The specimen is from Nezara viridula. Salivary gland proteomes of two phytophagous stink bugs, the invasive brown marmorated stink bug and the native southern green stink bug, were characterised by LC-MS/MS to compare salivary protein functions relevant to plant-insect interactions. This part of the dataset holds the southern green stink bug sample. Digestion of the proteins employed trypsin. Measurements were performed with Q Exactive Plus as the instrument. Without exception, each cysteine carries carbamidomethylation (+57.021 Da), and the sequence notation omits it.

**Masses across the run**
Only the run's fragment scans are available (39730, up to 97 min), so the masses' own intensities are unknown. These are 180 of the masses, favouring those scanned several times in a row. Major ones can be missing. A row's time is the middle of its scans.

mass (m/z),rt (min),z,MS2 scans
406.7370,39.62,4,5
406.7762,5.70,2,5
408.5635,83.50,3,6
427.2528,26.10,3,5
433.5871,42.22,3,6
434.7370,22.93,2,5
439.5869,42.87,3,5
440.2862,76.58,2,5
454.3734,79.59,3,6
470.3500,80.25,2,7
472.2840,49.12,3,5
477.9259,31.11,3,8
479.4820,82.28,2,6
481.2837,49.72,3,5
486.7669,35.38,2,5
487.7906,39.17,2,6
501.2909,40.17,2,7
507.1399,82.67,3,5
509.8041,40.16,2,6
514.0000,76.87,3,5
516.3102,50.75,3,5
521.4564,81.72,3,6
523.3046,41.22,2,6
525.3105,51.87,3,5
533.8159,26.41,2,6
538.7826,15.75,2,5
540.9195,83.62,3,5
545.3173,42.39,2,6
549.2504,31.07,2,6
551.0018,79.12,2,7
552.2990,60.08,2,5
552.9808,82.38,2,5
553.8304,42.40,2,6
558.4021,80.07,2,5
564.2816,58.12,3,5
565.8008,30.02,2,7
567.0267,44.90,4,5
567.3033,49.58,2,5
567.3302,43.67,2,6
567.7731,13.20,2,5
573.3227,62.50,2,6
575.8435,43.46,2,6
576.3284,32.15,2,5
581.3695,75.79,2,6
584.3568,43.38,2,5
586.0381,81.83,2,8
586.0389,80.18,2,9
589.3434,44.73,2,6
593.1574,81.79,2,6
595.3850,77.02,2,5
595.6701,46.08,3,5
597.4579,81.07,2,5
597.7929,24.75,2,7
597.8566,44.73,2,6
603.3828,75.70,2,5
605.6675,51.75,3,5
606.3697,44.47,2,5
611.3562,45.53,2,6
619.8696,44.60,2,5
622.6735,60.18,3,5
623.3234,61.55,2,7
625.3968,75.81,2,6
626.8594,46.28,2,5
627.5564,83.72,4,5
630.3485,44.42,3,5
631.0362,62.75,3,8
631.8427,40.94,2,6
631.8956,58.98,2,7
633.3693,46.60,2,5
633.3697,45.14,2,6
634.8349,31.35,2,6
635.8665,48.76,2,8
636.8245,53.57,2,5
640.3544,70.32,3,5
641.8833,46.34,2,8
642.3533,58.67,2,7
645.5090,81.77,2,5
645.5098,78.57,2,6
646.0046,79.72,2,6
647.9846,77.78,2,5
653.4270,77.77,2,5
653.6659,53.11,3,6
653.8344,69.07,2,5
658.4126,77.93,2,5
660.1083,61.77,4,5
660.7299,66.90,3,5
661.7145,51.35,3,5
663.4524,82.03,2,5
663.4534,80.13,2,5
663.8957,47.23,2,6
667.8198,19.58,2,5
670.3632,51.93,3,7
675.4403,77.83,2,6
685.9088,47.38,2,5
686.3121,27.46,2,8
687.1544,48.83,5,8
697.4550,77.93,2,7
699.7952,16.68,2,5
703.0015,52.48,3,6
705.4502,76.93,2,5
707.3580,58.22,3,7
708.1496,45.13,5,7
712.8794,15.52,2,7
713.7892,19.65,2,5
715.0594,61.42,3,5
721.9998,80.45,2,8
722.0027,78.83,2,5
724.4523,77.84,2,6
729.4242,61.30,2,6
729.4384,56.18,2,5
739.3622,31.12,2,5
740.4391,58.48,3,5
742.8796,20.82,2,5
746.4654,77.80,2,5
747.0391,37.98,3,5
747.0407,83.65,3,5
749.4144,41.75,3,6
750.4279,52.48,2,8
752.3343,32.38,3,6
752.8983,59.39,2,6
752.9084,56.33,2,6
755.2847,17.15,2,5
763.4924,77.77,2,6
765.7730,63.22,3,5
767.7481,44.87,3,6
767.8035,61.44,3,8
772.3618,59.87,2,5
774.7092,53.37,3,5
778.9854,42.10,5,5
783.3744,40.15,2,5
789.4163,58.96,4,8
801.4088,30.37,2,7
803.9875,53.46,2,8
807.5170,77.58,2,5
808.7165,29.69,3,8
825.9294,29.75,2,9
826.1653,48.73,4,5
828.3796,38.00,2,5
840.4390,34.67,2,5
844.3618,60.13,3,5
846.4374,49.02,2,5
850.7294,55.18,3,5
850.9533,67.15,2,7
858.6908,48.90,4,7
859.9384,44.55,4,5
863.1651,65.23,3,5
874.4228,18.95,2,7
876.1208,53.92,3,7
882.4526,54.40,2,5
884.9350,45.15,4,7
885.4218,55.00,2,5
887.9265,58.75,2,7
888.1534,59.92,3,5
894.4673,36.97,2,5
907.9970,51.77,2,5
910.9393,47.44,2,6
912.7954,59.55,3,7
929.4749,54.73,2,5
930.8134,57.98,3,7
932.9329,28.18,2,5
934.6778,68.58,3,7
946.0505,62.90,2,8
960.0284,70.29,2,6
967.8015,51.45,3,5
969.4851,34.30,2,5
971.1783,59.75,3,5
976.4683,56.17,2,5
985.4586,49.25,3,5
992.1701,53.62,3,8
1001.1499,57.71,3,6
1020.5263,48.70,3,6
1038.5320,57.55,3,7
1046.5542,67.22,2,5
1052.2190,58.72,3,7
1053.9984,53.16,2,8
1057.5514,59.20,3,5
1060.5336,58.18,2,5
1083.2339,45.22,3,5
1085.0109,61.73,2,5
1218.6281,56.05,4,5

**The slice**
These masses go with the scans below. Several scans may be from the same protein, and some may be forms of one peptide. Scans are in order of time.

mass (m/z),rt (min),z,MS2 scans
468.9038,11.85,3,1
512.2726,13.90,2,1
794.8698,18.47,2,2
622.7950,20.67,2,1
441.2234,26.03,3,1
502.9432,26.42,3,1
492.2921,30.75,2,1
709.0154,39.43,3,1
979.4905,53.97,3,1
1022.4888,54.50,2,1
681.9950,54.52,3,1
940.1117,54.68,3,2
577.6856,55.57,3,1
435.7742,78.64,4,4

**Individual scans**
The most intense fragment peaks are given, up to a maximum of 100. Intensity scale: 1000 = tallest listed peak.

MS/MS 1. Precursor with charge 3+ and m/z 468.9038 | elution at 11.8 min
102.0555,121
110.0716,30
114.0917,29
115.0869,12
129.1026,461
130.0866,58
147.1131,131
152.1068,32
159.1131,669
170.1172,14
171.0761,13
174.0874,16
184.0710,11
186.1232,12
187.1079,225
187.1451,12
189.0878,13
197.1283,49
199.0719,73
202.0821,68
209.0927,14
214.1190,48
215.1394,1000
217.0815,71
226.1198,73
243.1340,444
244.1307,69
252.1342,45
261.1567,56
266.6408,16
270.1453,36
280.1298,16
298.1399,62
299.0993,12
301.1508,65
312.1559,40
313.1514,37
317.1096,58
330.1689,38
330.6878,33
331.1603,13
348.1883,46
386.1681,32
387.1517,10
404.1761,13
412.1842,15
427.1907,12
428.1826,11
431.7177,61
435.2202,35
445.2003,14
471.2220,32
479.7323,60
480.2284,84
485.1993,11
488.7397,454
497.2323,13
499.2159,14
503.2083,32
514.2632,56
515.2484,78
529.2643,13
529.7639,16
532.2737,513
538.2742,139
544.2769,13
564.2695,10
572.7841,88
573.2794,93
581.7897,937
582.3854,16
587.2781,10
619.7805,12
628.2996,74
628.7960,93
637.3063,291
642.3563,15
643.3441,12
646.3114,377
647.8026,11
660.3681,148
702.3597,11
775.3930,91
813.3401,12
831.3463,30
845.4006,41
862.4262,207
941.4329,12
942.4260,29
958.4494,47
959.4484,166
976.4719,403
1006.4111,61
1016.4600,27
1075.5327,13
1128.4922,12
ID: LESVNSDKPSSNK
Confidence in the match: almost certain, 99%
Source protein: Ubiquitin carboxyl-terminal hydrolase (NEZAVI_LOCUS3790, A0A9P0EAT1)
Annotated peaks: 215.1394 = a2+, 581.7897 = y11++, 159.1131 = internal SV-CO, 532.2737 = y5+, 129.1026 = y1-H2O+, 488.7397 = y9++, 243.1340 = b2+, 976.4719 = y9+, 646.3114 = y12++, 637.3063 = y12-H2O++, 187.1079 = internal SV, 862.4262 = y8+, 959.4484 = y9-NH3+, 660.3681 = y6+, 538.2742 = y10++, 147.1131 = y1+, 102.0555 = E immonium, 573.2794 = y11-NH3++, 775.3930 = y7+, 572.7841 = b11++, 480.2284 = y9-NH3++, 515.2484 = y5-NH3+, 199.0719 = internal ES-H2O, 217.0815 = internal ES, 244.1307 = y2-NH3+, 202.0821 = internal NS, 301.1508 = internal SVN, 431.7177 = y8++, 479.7323 = y9-H2O++, 130.0866 = y1-NH3+, 317.1096 = internal NSD, 261.1567 = y2+, 514.2632 = y5-H2O+, 214.1190 = internal VN, 348.1883 = y3+, 845.4006 = y8-NH3+, 312.1559 = b3-H2O+, 330.1689 = b3+, 435.2202 = y4+, 330.6878 = y6++, 386.1681 = internal PSSN, 266.6408 = y5++, 529.7639 = y10-NH3++, 174.0874 = internal NS-CO, 642.3563 = y6-H2O+, 189.0878 = internal ES-CO, 1075.5327 = y10+, 529.2643 = b10++, 331.1603 = y3-NH3+, 299.0993 = internal NSD-H2O, 643.3441 = y6-NH3+, 186.1232 = internal VN-CO, 184.0710 = internal NS-H2O, 564.2695 = b11-NH3++

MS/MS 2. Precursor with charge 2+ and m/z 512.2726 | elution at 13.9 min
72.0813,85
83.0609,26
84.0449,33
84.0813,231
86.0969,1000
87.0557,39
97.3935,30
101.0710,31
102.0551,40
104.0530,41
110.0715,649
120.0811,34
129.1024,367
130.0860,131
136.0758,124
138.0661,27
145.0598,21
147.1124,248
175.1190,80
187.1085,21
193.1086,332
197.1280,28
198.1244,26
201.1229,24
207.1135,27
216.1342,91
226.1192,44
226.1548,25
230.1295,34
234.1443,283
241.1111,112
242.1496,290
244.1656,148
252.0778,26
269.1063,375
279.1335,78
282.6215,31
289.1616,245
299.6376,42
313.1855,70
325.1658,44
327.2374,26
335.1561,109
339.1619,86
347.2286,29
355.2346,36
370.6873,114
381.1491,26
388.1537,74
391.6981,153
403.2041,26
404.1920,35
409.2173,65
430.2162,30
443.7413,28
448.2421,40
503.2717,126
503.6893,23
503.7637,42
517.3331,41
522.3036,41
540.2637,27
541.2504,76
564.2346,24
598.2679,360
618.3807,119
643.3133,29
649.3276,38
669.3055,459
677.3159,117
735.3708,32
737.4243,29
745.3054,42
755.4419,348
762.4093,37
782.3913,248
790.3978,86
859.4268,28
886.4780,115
ID: HMHTGLLSK
Confidence in the match: almost certain, 99%
Source protein: Ubiquitin carboxyl-terminal hydrolase (NEZAVI_LOCUS3790, A0A9P0EAT1)
Annotated peaks: 86.0969 = L/I immonium, 110.0715 = H immonium, 269.1063 = b2+, 129.1024 = y1-H2O+, 755.4419 = y7+, 234.1443 = y2+, 147.1124 = y1+, 84.0813 = K-NH3 immonium, 130.0860 = y1-NH3+, 503.2717 = precursor-H2O++, 618.3807 = y6+, 677.3159 = b6+, 886.4780 = y8+, 241.1111 = a2+, 216.1342 = y2-H2O+, 339.1619 = b6++, 790.3978 = b7+, 388.1537 = b3-H2O+, 409.2173 = internal HTGL, 503.7637 = precursor-NH3++, 517.3331 = y5+, 104.0530 = M immonium, 762.4093 = a7+, 282.6215 = b5++, 430.2162 = b8-H2O++, 737.4243 = y7-H2O+, 347.2286 = y3+, 859.4268 = b8-H2O+, 443.7413 = y8++, 564.2346 = b5+, 201.1229 = internal LS

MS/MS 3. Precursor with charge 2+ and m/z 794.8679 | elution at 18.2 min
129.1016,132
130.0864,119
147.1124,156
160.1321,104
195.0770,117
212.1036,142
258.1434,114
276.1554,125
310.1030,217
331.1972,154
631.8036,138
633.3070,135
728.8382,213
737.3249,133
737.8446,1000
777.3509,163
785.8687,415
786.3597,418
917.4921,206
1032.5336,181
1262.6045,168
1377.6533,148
ID: NPDTEDGVKEDLEK
Confidence in the match: almost certain, 99%
Source protein: Ubiquitin carboxyl-terminal hydrolase (NEZAVI_LOCUS3790, A0A9P0EAT1)
Annotated peaks: 737.8446 = y13++, 786.3597 = precursor-NH3++, 785.8687 = precursor-H2O++, 310.1030 = b3-NH3+, 728.8382 = y13-H2O++, 917.4921 = y8+, 1032.5336 = y9+, 1262.6045 = y11+, 147.1124 = y1+, 1377.6533 = y12+, 212.1036 = b2+, 631.8036 = y11++, 633.3070 = y5+, 129.1016 = y1-H2O+, 276.1554 = y2+, 130.0864 = y1-NH3+, 195.0770 = b2-NH3+, 258.1434 = y2-H2O+

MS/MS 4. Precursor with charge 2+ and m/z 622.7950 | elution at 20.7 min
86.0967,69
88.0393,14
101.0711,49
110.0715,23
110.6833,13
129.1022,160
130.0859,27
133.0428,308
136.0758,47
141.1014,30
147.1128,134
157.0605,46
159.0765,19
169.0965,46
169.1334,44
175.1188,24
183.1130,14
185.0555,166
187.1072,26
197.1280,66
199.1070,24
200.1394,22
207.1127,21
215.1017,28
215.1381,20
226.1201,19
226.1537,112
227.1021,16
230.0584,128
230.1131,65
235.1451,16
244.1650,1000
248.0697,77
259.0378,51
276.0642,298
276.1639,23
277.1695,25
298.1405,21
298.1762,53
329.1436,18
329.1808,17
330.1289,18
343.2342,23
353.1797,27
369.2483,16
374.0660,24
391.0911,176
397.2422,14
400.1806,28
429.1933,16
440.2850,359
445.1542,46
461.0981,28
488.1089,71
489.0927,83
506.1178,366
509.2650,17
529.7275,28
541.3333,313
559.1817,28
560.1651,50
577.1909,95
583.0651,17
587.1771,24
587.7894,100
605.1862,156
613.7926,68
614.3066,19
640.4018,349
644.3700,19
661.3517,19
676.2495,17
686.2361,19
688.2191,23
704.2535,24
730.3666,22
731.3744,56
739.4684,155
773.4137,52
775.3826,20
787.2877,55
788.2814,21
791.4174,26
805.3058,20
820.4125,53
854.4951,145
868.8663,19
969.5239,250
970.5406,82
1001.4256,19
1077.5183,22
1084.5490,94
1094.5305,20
ID: CDDDVVTPVPK
Confidence in the match: almost certain, 99%
Source protein: Ubiquitin carboxyl-terminal hydrolase (NEZAVI_LOCUS3790, A0A9P0EAT1)
Annotated peaks: 244.1650 = y2+, 506.1178 = b4+, 440.2850 = y4+, 640.4018 = y6+, 541.3333 = y5+, 133.0428 = a1+, 276.0642 = b2+, 969.5239 = y9+, 391.0911 = b3+, 129.1022 = y1-H2O+, 605.1862 = b5+, 739.4684 = y7+, 854.4951 = y8+, 147.1128 = y1+, 226.1537 = y2-H2O+, 577.1909 = a5+, 1084.5490 = y10+, 248.0697 = a2+, 488.1089 = b4-H2O+, 613.7926 = precursor-H2O++, 197.1280 = internal PV, 787.2877 = b7-H2O+, 298.1762 = internal VTP, 445.1542 = internal DDDV, 169.1334 = internal PV-CO, 215.1017 = internal DV, 130.0859 = y1-NH3+, 187.1072 = internal DV-CO, 587.1771 = b5-H2O+, 704.2535 = b6+, 199.1070 = internal TP, 343.2342 = y3+, 805.3058 = b7+, 1001.4256 = b9+, 330.1289 = internal DDV, 397.2422 = internal VVTP, 88.0393 = D immonium

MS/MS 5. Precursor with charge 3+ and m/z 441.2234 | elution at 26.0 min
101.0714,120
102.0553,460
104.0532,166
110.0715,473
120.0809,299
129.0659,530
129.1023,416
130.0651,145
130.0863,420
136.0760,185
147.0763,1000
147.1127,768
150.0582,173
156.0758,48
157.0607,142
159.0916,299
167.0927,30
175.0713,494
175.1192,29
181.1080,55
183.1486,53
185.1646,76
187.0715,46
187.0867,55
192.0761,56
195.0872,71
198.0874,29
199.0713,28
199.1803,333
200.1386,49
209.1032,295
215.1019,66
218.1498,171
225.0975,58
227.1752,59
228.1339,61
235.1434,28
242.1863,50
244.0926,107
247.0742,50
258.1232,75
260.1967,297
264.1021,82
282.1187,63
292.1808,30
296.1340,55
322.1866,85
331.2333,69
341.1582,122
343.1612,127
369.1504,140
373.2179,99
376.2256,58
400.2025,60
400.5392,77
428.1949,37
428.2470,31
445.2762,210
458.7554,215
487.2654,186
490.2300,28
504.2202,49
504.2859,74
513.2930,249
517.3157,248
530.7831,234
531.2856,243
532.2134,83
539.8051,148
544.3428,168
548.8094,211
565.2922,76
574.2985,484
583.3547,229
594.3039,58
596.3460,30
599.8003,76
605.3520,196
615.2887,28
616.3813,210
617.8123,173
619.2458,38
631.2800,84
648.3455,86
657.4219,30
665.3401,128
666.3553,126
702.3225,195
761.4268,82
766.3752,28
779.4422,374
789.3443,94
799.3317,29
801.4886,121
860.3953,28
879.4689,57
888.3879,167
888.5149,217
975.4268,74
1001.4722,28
ID: SSSSGHYVAWIK
Confidence in the match: almost certain, 99%
Source protein: Ubiquitin carboxyl-terminal hydrolase (NEZAVI_LOCUS3790, A0A9P0EAT1)
Annotated peaks: 147.0763 = a2+, 147.1127 = y1+, 175.0713 = b2+, 574.2985 = y10++, 110.0715 = H immonium, 130.0863 = y1-NH3+, 129.1023 = y1-H2O+, 779.4422 = y6+, 159.0916 = W immonium, 260.1967 = y2+, 517.3157 = y4+, 531.2856 = y9++ 13C, 530.7831 = y9++, 458.7554 = y7++, 616.3813 = y5+, 487.2654 = y8++, 136.0760 = Y immonium, 617.8123 = y11++, 157.0607 = b2-H2O+, 369.1504 = internal SSGH, 244.0926 = b3-H2O+, 565.2922 = y10-H2O++, 258.1232 = internal AW, 195.0872 = internal GH, 282.1187 = internal SGH, 242.1863 = y2-H2O+, 167.0927 = internal GH-CO
Looks chimeric with: LIAHSGSLVNLAK [z=3] - 218.1498 = y2+, 227.1752 = b2+, 331.2333 = y3+, 445.2762 = y4+, 544.3428 = y5+, 666.3553 = b7+, 888.5149 = y9+

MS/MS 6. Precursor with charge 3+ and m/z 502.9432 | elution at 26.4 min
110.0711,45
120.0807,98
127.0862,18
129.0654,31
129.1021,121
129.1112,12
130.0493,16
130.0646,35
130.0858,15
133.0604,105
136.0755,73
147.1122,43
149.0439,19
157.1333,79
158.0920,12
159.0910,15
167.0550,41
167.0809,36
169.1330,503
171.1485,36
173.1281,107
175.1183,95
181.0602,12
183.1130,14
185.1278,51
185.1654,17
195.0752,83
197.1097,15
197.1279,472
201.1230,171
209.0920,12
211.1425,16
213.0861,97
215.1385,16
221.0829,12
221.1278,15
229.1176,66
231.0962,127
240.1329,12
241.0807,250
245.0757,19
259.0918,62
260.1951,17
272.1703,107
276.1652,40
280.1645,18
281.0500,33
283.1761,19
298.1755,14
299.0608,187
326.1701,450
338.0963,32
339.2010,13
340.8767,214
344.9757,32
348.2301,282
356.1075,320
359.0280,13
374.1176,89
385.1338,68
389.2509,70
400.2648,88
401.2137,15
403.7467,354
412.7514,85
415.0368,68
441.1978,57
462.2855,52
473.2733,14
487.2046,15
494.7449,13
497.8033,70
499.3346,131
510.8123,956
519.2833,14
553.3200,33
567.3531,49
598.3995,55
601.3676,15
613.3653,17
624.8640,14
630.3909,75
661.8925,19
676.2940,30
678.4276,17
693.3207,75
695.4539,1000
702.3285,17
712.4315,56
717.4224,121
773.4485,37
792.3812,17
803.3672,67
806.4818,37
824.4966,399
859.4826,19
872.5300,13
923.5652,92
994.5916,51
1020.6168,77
ID: EEDLPVEPVVKPR
Confidence in the match: almost certain, 99%
Source protein: Ubiquitin carboxyl-terminal hydrolase (NEZAVI_LOCUS3790, A0A9P0EAT1)
Annotated peaks: 695.4539 = y6+, 510.8123 = y9++, 169.1330 = internal PV-CO, 197.1279 = internal PV, 326.1701 = internal DLP, 824.4966 = y7+, 403.7467 = y7-H2O++, 356.1075 = b3-H2O+, 348.2301 = y6++, 241.0807 = b2-H2O+, 201.1230 = internal DL-CO, 499.3346 = y4+, 231.0962 = a2+, 272.1703 = y2+, 175.1183 = y1+, 923.5652 = y8+, 374.1176 = b3+, 400.2648 = y3+, 412.7514 = y7++, 1020.6168 = y9+, 229.1176 = internal DL, 259.0918 = b2+, 598.3995 = y5+, 462.2855 = y8++, 567.3531 = y10++, 806.4818 = y7-H2O+, 245.0757 = internal ED, 678.4276 = y6-NH3+, 211.1425 = internal LP, 487.2046 = b4+, 624.8640 = y11++, 158.0920 = y1-NH3+

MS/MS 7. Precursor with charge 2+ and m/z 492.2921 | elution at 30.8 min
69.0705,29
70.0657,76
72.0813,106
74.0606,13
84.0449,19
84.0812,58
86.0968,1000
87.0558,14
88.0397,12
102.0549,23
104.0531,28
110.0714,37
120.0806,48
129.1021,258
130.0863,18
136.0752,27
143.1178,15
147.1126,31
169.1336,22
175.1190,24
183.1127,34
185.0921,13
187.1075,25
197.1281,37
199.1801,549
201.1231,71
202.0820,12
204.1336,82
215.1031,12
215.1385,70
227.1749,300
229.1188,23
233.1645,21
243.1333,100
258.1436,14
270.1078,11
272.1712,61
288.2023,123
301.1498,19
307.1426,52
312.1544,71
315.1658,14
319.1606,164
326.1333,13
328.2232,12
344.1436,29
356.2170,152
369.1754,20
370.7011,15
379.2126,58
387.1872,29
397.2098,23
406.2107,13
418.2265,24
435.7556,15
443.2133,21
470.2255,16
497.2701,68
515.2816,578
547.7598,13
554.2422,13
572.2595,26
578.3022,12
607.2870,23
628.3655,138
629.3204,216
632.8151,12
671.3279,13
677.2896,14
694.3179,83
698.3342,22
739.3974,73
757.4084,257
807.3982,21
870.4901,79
ID: ILEIPVN(deam)GK
Confidence in the match: almost certain, 99%
Source protein: Ubiquitin carboxyl-terminal hydrolase (NEZAVI_LOCUS3790, A0A9P0EAT1)
Annotated peaks: 86.0968 = L/I immonium, 515.2816 = y5+, 199.1801 = a2+, 227.1749 = b2+, 129.1021 = y1-H2O+, 757.4084 = y7+, 319.1606 = y3+, 356.2170 = b3+, 628.3655 = y6+, 72.0813 = V immonium, 243.1333 = internal LE, 204.1336 = y2+, 870.4901 = y8+, 70.0657 = P immonium, 739.3974 = y7-H2O+, 312.1544 = internal PVN(deam), 215.1385 = internal LE-CO, 84.0812 = K-NH3 immonium, 197.1281 = internal PV, 147.1126 = y1+, 187.1075 = y2-NH3+, 418.2265 = y4+, 102.0549 = E immonium, 169.1336 = internal PV-CO, 369.1754 = internal PVN(deam)G, 84.0449 = E-H2O immonium, 301.1498 = y3-H2O+, 130.0863 = y1-NH3+, 258.1436 = y5++, 328.2232 = a3+, 215.1031 = internal VN(deam)

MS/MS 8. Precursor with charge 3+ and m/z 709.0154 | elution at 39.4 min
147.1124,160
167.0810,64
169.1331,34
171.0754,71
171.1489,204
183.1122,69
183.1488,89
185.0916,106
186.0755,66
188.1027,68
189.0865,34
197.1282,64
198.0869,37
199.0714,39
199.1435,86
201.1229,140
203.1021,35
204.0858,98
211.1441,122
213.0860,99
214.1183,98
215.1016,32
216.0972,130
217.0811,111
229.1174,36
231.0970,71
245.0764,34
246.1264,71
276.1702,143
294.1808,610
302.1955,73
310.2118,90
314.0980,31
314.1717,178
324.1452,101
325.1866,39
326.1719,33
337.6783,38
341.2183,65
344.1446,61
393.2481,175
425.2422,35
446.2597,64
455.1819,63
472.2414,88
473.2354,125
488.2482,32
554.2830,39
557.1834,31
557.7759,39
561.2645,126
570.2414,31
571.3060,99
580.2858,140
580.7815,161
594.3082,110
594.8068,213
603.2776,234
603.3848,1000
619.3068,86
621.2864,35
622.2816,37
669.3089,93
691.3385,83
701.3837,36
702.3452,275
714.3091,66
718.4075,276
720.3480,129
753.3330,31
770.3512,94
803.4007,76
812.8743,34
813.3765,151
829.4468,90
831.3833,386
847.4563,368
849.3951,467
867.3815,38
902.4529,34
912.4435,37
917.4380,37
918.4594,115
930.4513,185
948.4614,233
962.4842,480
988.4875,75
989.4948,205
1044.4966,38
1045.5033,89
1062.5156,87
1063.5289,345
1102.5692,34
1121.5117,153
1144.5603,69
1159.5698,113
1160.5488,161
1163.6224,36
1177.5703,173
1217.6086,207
ID: ETFKDVEVNTDEDPLVFK
Confidence in the match: almost certain, 99%
Source protein: Ubiquitin carboxyl-terminal hydrolase (NEZAVI_LOCUS3790, A0A9P0EAT1)
Annotated peaks: 603.3848 = y5+, 294.1808 = y2+, 962.4842 = y8+, 849.3951 = b7+, 831.3833 = b7-H2O+, 847.4563 = y7+, 1063.5289 = y9+, 718.4075 = y6+, 702.3452 = b6-H2O+, 603.2776 = b5-H2O+, 948.4614 = b8+, 989.4948 = y17-H2O++, 930.4513 = b8-H2O+, 393.2481 = y3+, 1177.5703 = y10+, 580.7815 = y10-NH3++, 1160.5488 = y10-NH3+, 147.1124 = y1+, 276.1702 = y2-H2O+, 201.1229 = internal VE-CO, 580.2858 = y10-H2O++, 216.0972 = internal NT, 720.3480 = b6+, 473.2354 = y8-NH3++, 211.1441 = internal PL, 1159.5698 = y10-H2O+, 217.0811 = internal TD, 213.0860 = b2-H2O+, 214.1183 = internal VN, 829.4468 = y7-H2O+, 310.2118 = internal PLV, 183.1488 = internal PL-CO, 472.2414 = internal KDVE, 1062.5156 = b9+, 302.1955 = y5++, 231.0970 = b2+, 188.1027 = internal NT-CO, 197.1282 = y3++, 344.1446 = internal DVE, 199.0714 = internal TD-H2O, 1044.4966 = b9-H2O+, 198.0869 = internal NT-H2O, 701.3837 = y6-NH3+, 229.1174 = internal VE, 203.1021 = a2+, 621.2864 = b5+, 245.0764 = internal DE, 189.0865 = internal TD-CO, 326.1719 = internal DPL, 488.2482 = b4-H2O+, 215.1016 = internal DV

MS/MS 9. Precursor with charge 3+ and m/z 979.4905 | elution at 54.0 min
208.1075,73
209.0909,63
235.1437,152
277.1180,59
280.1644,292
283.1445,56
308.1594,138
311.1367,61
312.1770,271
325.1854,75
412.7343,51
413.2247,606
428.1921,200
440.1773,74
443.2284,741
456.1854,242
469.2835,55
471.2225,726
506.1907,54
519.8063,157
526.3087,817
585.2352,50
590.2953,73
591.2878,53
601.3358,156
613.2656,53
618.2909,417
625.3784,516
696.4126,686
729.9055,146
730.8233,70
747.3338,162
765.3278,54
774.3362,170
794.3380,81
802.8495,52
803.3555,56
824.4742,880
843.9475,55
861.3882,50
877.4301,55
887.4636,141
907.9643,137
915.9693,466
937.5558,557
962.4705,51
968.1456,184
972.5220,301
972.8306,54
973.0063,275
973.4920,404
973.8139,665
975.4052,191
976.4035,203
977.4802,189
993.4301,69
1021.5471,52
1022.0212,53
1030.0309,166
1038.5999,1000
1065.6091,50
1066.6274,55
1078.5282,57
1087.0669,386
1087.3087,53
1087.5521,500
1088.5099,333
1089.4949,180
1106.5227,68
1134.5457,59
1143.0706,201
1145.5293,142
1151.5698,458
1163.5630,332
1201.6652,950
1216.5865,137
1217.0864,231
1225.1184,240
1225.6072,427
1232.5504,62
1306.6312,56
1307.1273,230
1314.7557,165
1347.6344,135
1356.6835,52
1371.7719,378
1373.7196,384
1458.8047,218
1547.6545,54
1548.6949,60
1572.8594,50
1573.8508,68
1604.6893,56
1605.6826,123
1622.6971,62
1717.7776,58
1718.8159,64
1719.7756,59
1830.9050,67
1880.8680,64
ID: QPVYFENDLGSNNSGLYTLQAVLTHR
Confidence in the match: almost certain, 99%
Source protein: Ubiquitin carboxyl-terminal hydrolase (NEZAVI_LOCUS3790, A0A9P0EAT1)
Annotated peaks: 1038.5999 = y9+, 1201.6652 = y10+, 824.4742 = y7+, 526.3087 = y4+, 471.2225 = b4-NH3+, 696.4126 = y6+, 973.8139 = precursor-NH3+++, 413.2247 = y3+, 937.5558 = y8+, 625.3784 = y5+, 915.9693 = y17++, 1151.5698 = y21++, 618.2909 = b5-NH3+, 973.4920 = precursor-H2O+++, 1087.0669 = y20++, 1371.7719 = y12+, 1088.5099 = b9-H2O+, 972.5220 = y18++, 312.1770 = y2+, 1225.1184 = y22++, 1217.0864 = y22-NH3++ 13C, 1458.8047 = y13+, 976.4035 = b8-NH3+, 1143.0706 = y21-NH3++, 975.4052 = b8-H2O+, 1089.4949 = b9-NH3+, 1030.0309 = y19++, 1314.7557 = y11+, 747.3338 = b6-NH3+, 519.8063 = y9++, 601.3358 = y10++, 729.9055 = y13++, 1145.5293 = b10-H2O+, 887.4636 = y16++, 308.1594 = b3-NH3+, 1216.5865 = y22-NH3++, 1605.6826 = b15-NH3+, 325.1854 = b3+, 440.1773 = internal YFE, 208.1075 = b2-H2O+, 993.4301 = b8+, 1106.5227 = b9+, 1573.8508 = y14+ 13C, 1880.8680 = b17-H2O+, 209.0909 = b2-NH3+, 1232.5504 = b11-H2O+, 1622.6971 = b15+, 311.1367 = internal YF, 277.1180 = internal FE, 1717.7776 = b16-H2O+, 1078.5282 = y20-NH3++, 283.1445 = internal YF-CO, 1604.6893 = b15-H2O+, 1306.6312 = y23++, 469.2835 = y8++, 843.9475 = y15++, 1547.6545 = b14-H2O+, 506.1907 = internal FEND, 412.7343 = y7++, 861.3882 = b7-NH3+, 1572.8594 = y14+

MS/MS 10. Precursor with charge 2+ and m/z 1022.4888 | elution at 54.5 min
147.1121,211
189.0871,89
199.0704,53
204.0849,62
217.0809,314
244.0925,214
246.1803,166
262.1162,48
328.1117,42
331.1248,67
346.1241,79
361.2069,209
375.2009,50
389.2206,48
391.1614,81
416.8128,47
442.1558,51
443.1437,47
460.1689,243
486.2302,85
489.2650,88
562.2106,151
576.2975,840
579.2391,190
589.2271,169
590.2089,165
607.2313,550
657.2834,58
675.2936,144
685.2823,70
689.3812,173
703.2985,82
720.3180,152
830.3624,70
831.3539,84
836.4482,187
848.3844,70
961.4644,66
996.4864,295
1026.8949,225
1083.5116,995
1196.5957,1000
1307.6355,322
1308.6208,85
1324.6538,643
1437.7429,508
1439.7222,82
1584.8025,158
ID: SEENFLQLSCFISQDVK
Confidence in the match: almost certain, 99%
Source protein: Ubiquitin carboxyl-terminal hydrolase (NEZAVI_LOCUS3790, A0A9P0EAT1)
Annotated peaks: 1196.5957 = y10+, 1083.5116 = y9+, 576.2975 = y5+, 1324.6538 = y11+, 607.2313 = b5+, 1437.7429 = y12+, 1307.6355 = y11-NH3+, 217.0809 = b2+, 996.4864 = y8+, 460.1689 = b4+, 244.0925 = internal EN, 147.1121 = y1+, 361.2069 = y3+, 579.2391 = a5+, 836.4482 = y7+, 689.3812 = y6+, 589.2271 = b5-H2O+, 246.1803 = y2+, 590.2089 = b5-NH3+, 1584.8025 = y13+, 720.3180 = b6+, 189.0871 = a2+, 489.2650 = y4+, 831.3539 = b7-NH3+, 703.2985 = b6-NH3+, 391.1614 = internal ENF, 346.1241 = b3+, 848.3844 = b7+, 830.3624 = b7-H2O+, 331.1248 = internal SQD, 961.4644 = b8+, 199.0704 = b2-H2O+, 442.1558 = b4-H2O+, 375.2009 = internal NFL, 389.2206 = internal FLQ, 262.1162 = internal NF, 443.1437 = b4-NH3+, 328.1117 = b3-H2O+

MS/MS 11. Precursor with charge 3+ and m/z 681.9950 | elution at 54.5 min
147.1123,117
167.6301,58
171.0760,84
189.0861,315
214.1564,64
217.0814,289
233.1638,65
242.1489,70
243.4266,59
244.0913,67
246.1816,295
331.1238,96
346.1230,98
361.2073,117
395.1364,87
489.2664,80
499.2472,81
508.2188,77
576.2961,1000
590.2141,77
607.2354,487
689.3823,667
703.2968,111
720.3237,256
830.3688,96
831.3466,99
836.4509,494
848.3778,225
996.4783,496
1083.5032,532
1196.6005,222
Same neutral mass as scan 10, at another charge and at about the same time. Shared peaks include scan 10's y3+, y4+, y5+, y6+, y7+, y8+, y9+ and y10+.
ID: SEENFLQLSCFISQDVK
Confidence in the match: almost certain, 99%
Source protein: Ubiquitin carboxyl-terminal hydrolase (NEZAVI_LOCUS3790, A0A9P0EAT1)
Annotated peaks: 576.2961 = y5+, 689.3823 = y6+, 1083.5032 = y9+, 996.4783 = y8+, 836.4509 = y7+, 607.2354 = b5+, 189.0861 = a2+, 246.1816 = y2+, 217.0814 = b2+, 720.3237 = b6+, 848.3778 = b7+, 1196.6005 = y10+, 147.1123 = y1+, 361.2073 = y3+, 703.2968 = b6-NH3+, 831.3466 = b7-NH3+, 346.1230 = b3+, 331.1238 = internal SQD, 830.3688 = b7-H2O+, 395.1364 = internal SCF, 489.2664 = y4+, 590.2141 = b5-NH3+, 508.2188 = internal LSCF, 242.1489 = internal LQ, 244.0913 = internal EN, 214.1564 = internal LQ-CO

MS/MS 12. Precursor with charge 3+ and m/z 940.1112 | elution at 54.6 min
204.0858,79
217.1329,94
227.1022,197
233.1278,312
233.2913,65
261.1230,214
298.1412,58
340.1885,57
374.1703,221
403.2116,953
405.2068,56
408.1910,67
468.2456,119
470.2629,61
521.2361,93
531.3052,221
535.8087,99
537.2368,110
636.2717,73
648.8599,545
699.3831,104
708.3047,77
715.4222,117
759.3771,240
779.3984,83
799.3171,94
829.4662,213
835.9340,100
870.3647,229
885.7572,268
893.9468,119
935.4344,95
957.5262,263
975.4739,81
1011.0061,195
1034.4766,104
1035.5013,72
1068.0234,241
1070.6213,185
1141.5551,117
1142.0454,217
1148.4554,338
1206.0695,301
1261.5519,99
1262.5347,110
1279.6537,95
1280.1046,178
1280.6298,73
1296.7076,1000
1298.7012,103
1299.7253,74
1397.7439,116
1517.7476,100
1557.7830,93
ID: YPFEFDAYDLCTPELQNALKPMR
Confidence in the match: almost certain, 98%
Source protein: Ubiquitin carboxyl-terminal hydrolase (NEZAVI_LOCUS3790, A0A9P0EAT1)
Annotated peaks: 1296.7076 = y11+, 403.2116 = y3+, 648.8599 = y11++, 1148.4554 = b9+, 233.1278 = a2+, 1206.0695 = y20++, 885.7572 = y22+++, 957.5262 = y8+, 1068.0234 = y18++, 870.3647 = b7+, 374.1703 = internal PFE, 531.3052 = y4+, 261.1230 = b2+, 829.4662 = y7+, 227.1022 = internal PE, 1070.6213 = y9+, 468.2456 = internal PELQ, 715.4222 = y6+, 1141.5551 = y19++, 1397.7439 = y12+, 537.2368 = b4+, 699.3831 = y12++, 835.9340 = y14++, 1261.5519 = b10+, 535.8087 = y9++, 799.3171 = b6+, 1557.7830 = y13+, 521.2361 = internal PFEF, 779.3984 = y13++, 408.1910 = b3+, 340.1885 = internal PEL

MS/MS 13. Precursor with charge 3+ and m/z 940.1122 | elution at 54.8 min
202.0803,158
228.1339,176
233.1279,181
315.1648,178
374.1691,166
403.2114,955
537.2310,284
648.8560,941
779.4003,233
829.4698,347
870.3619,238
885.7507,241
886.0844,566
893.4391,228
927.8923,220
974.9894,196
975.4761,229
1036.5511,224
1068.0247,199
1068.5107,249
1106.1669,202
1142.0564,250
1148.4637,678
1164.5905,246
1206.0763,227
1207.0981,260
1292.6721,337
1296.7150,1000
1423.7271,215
Same precursor as scan 12 and at about the same time. The peaks in common include scan 12's b9+, y3+, y7+, y11+, y11++, y13++, y18++ and y20++.
ID: YPFEFDAYDLCTPELQNALKPMR
Confidence in the match: highly likely, 90%
Source protein: Ubiquitin carboxyl-terminal hydrolase (NEZAVI_LOCUS3790, A0A9P0EAT1)
Annotated peaks: 1296.7150 = y11+, 403.2114 = y3+, 648.8560 = y11++, 1148.4637 = b9+, 829.4698 = y7+, 537.2310 = b4+, 870.3619 = b7+, 779.4003 = y13++, 893.4391 = y15++, 1206.0763 = y20++, 1068.0247 = y18++, 974.9894 = y16++, 233.1279 = a2+, 374.1691 = internal PFE

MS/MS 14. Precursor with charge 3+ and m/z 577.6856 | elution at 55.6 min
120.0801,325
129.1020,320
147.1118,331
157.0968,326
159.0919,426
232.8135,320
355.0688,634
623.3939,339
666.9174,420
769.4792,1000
ID: SPTLSLLIHPLLGELK
Confidence in the match: highly likely, 90%
Source protein: non-specific serine/threonine protein kinase (NEZAVI_LOCUS2759, A0A9P0H308)
Annotated peaks: 769.4792 = y7+, 666.9174 = y12++, 623.3939 = y11++, 147.1118 = y1+, 157.0968 = a2+, 129.1020 = y1-H2O+

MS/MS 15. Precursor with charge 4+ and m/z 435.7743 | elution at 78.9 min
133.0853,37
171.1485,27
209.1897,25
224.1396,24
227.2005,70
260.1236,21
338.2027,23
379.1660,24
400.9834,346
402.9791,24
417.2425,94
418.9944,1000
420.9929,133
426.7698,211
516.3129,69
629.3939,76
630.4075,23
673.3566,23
ID: none found

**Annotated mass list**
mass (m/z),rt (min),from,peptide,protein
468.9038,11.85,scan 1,LESVNSDKPSSNK,Ubiquitin carboxyl-terminal hydrolase (A0A9P0EAT1)
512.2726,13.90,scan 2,HMHTGLLSK,Ubiquitin carboxyl-terminal hydrolase (A0A9P0EAT1)
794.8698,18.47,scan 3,NPDTEDGVKEDLEK,Ubiquitin carboxyl-terminal hydrolase (A0A9P0EAT1)
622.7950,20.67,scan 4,CDDDVVTPVPK,Ubiquitin carboxyl-terminal hydrolase (A0A9P0EAT1)
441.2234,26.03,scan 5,SSSSGHYVAWIK,Ubiquitin carboxyl-terminal hydrolase (A0A9P0EAT1)
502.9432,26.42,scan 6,EEDLPVEPVVKPR,Ubiquitin carboxyl-terminal hydrolase (A0A9P0EAT1)
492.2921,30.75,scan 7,ILEIPVN(deam)GK,Ubiquitin carboxyl-terminal hydrolase (A0A9P0EAT1)
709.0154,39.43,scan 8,ETFKDVEVNTDEDPLVFK,Ubiquitin carboxyl-terminal hydrolase (A0A9P0EAT1)
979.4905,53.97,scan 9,QPVYFENDLGSNNSGLYTLQAVLTHR,Ubiquitin carboxyl-terminal hydrolase (A0A9P0EAT1)
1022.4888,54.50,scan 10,SEENFLQLSCFISQDVK,Ubiquitin carboxyl-terminal hydrolase (A0A9P0EAT1)
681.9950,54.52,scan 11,SEENFLQLSCFISQDVK,Ubiquitin carboxyl-terminal hydrolase (A0A9P0EAT1)
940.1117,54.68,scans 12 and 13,YPFEFDAYDLCTPELQNALKPMR,Ubiquitin carboxyl-terminal hydrolase (A0A9P0EAT1)
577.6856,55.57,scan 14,SPTLSLLIHPLLGELK,non-specific serine/threonine protein kinase (A0A9P0H308)
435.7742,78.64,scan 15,unknown,-

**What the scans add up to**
- Scans 1, 2, 3, 4, 5, 6, 7, 8, 9, 10, 11, 12 and 13: 11 peptides of Ubiquitin carboxyl-terminal hydrolase (NEZAVI_LOCUS3790, A0A9P0EAT1). These scans cover residues 13-30, 76-88, 211-223, 251-276, 332-354, 373-412, 415-426, 435-445 and 469-477 of its 479 residues.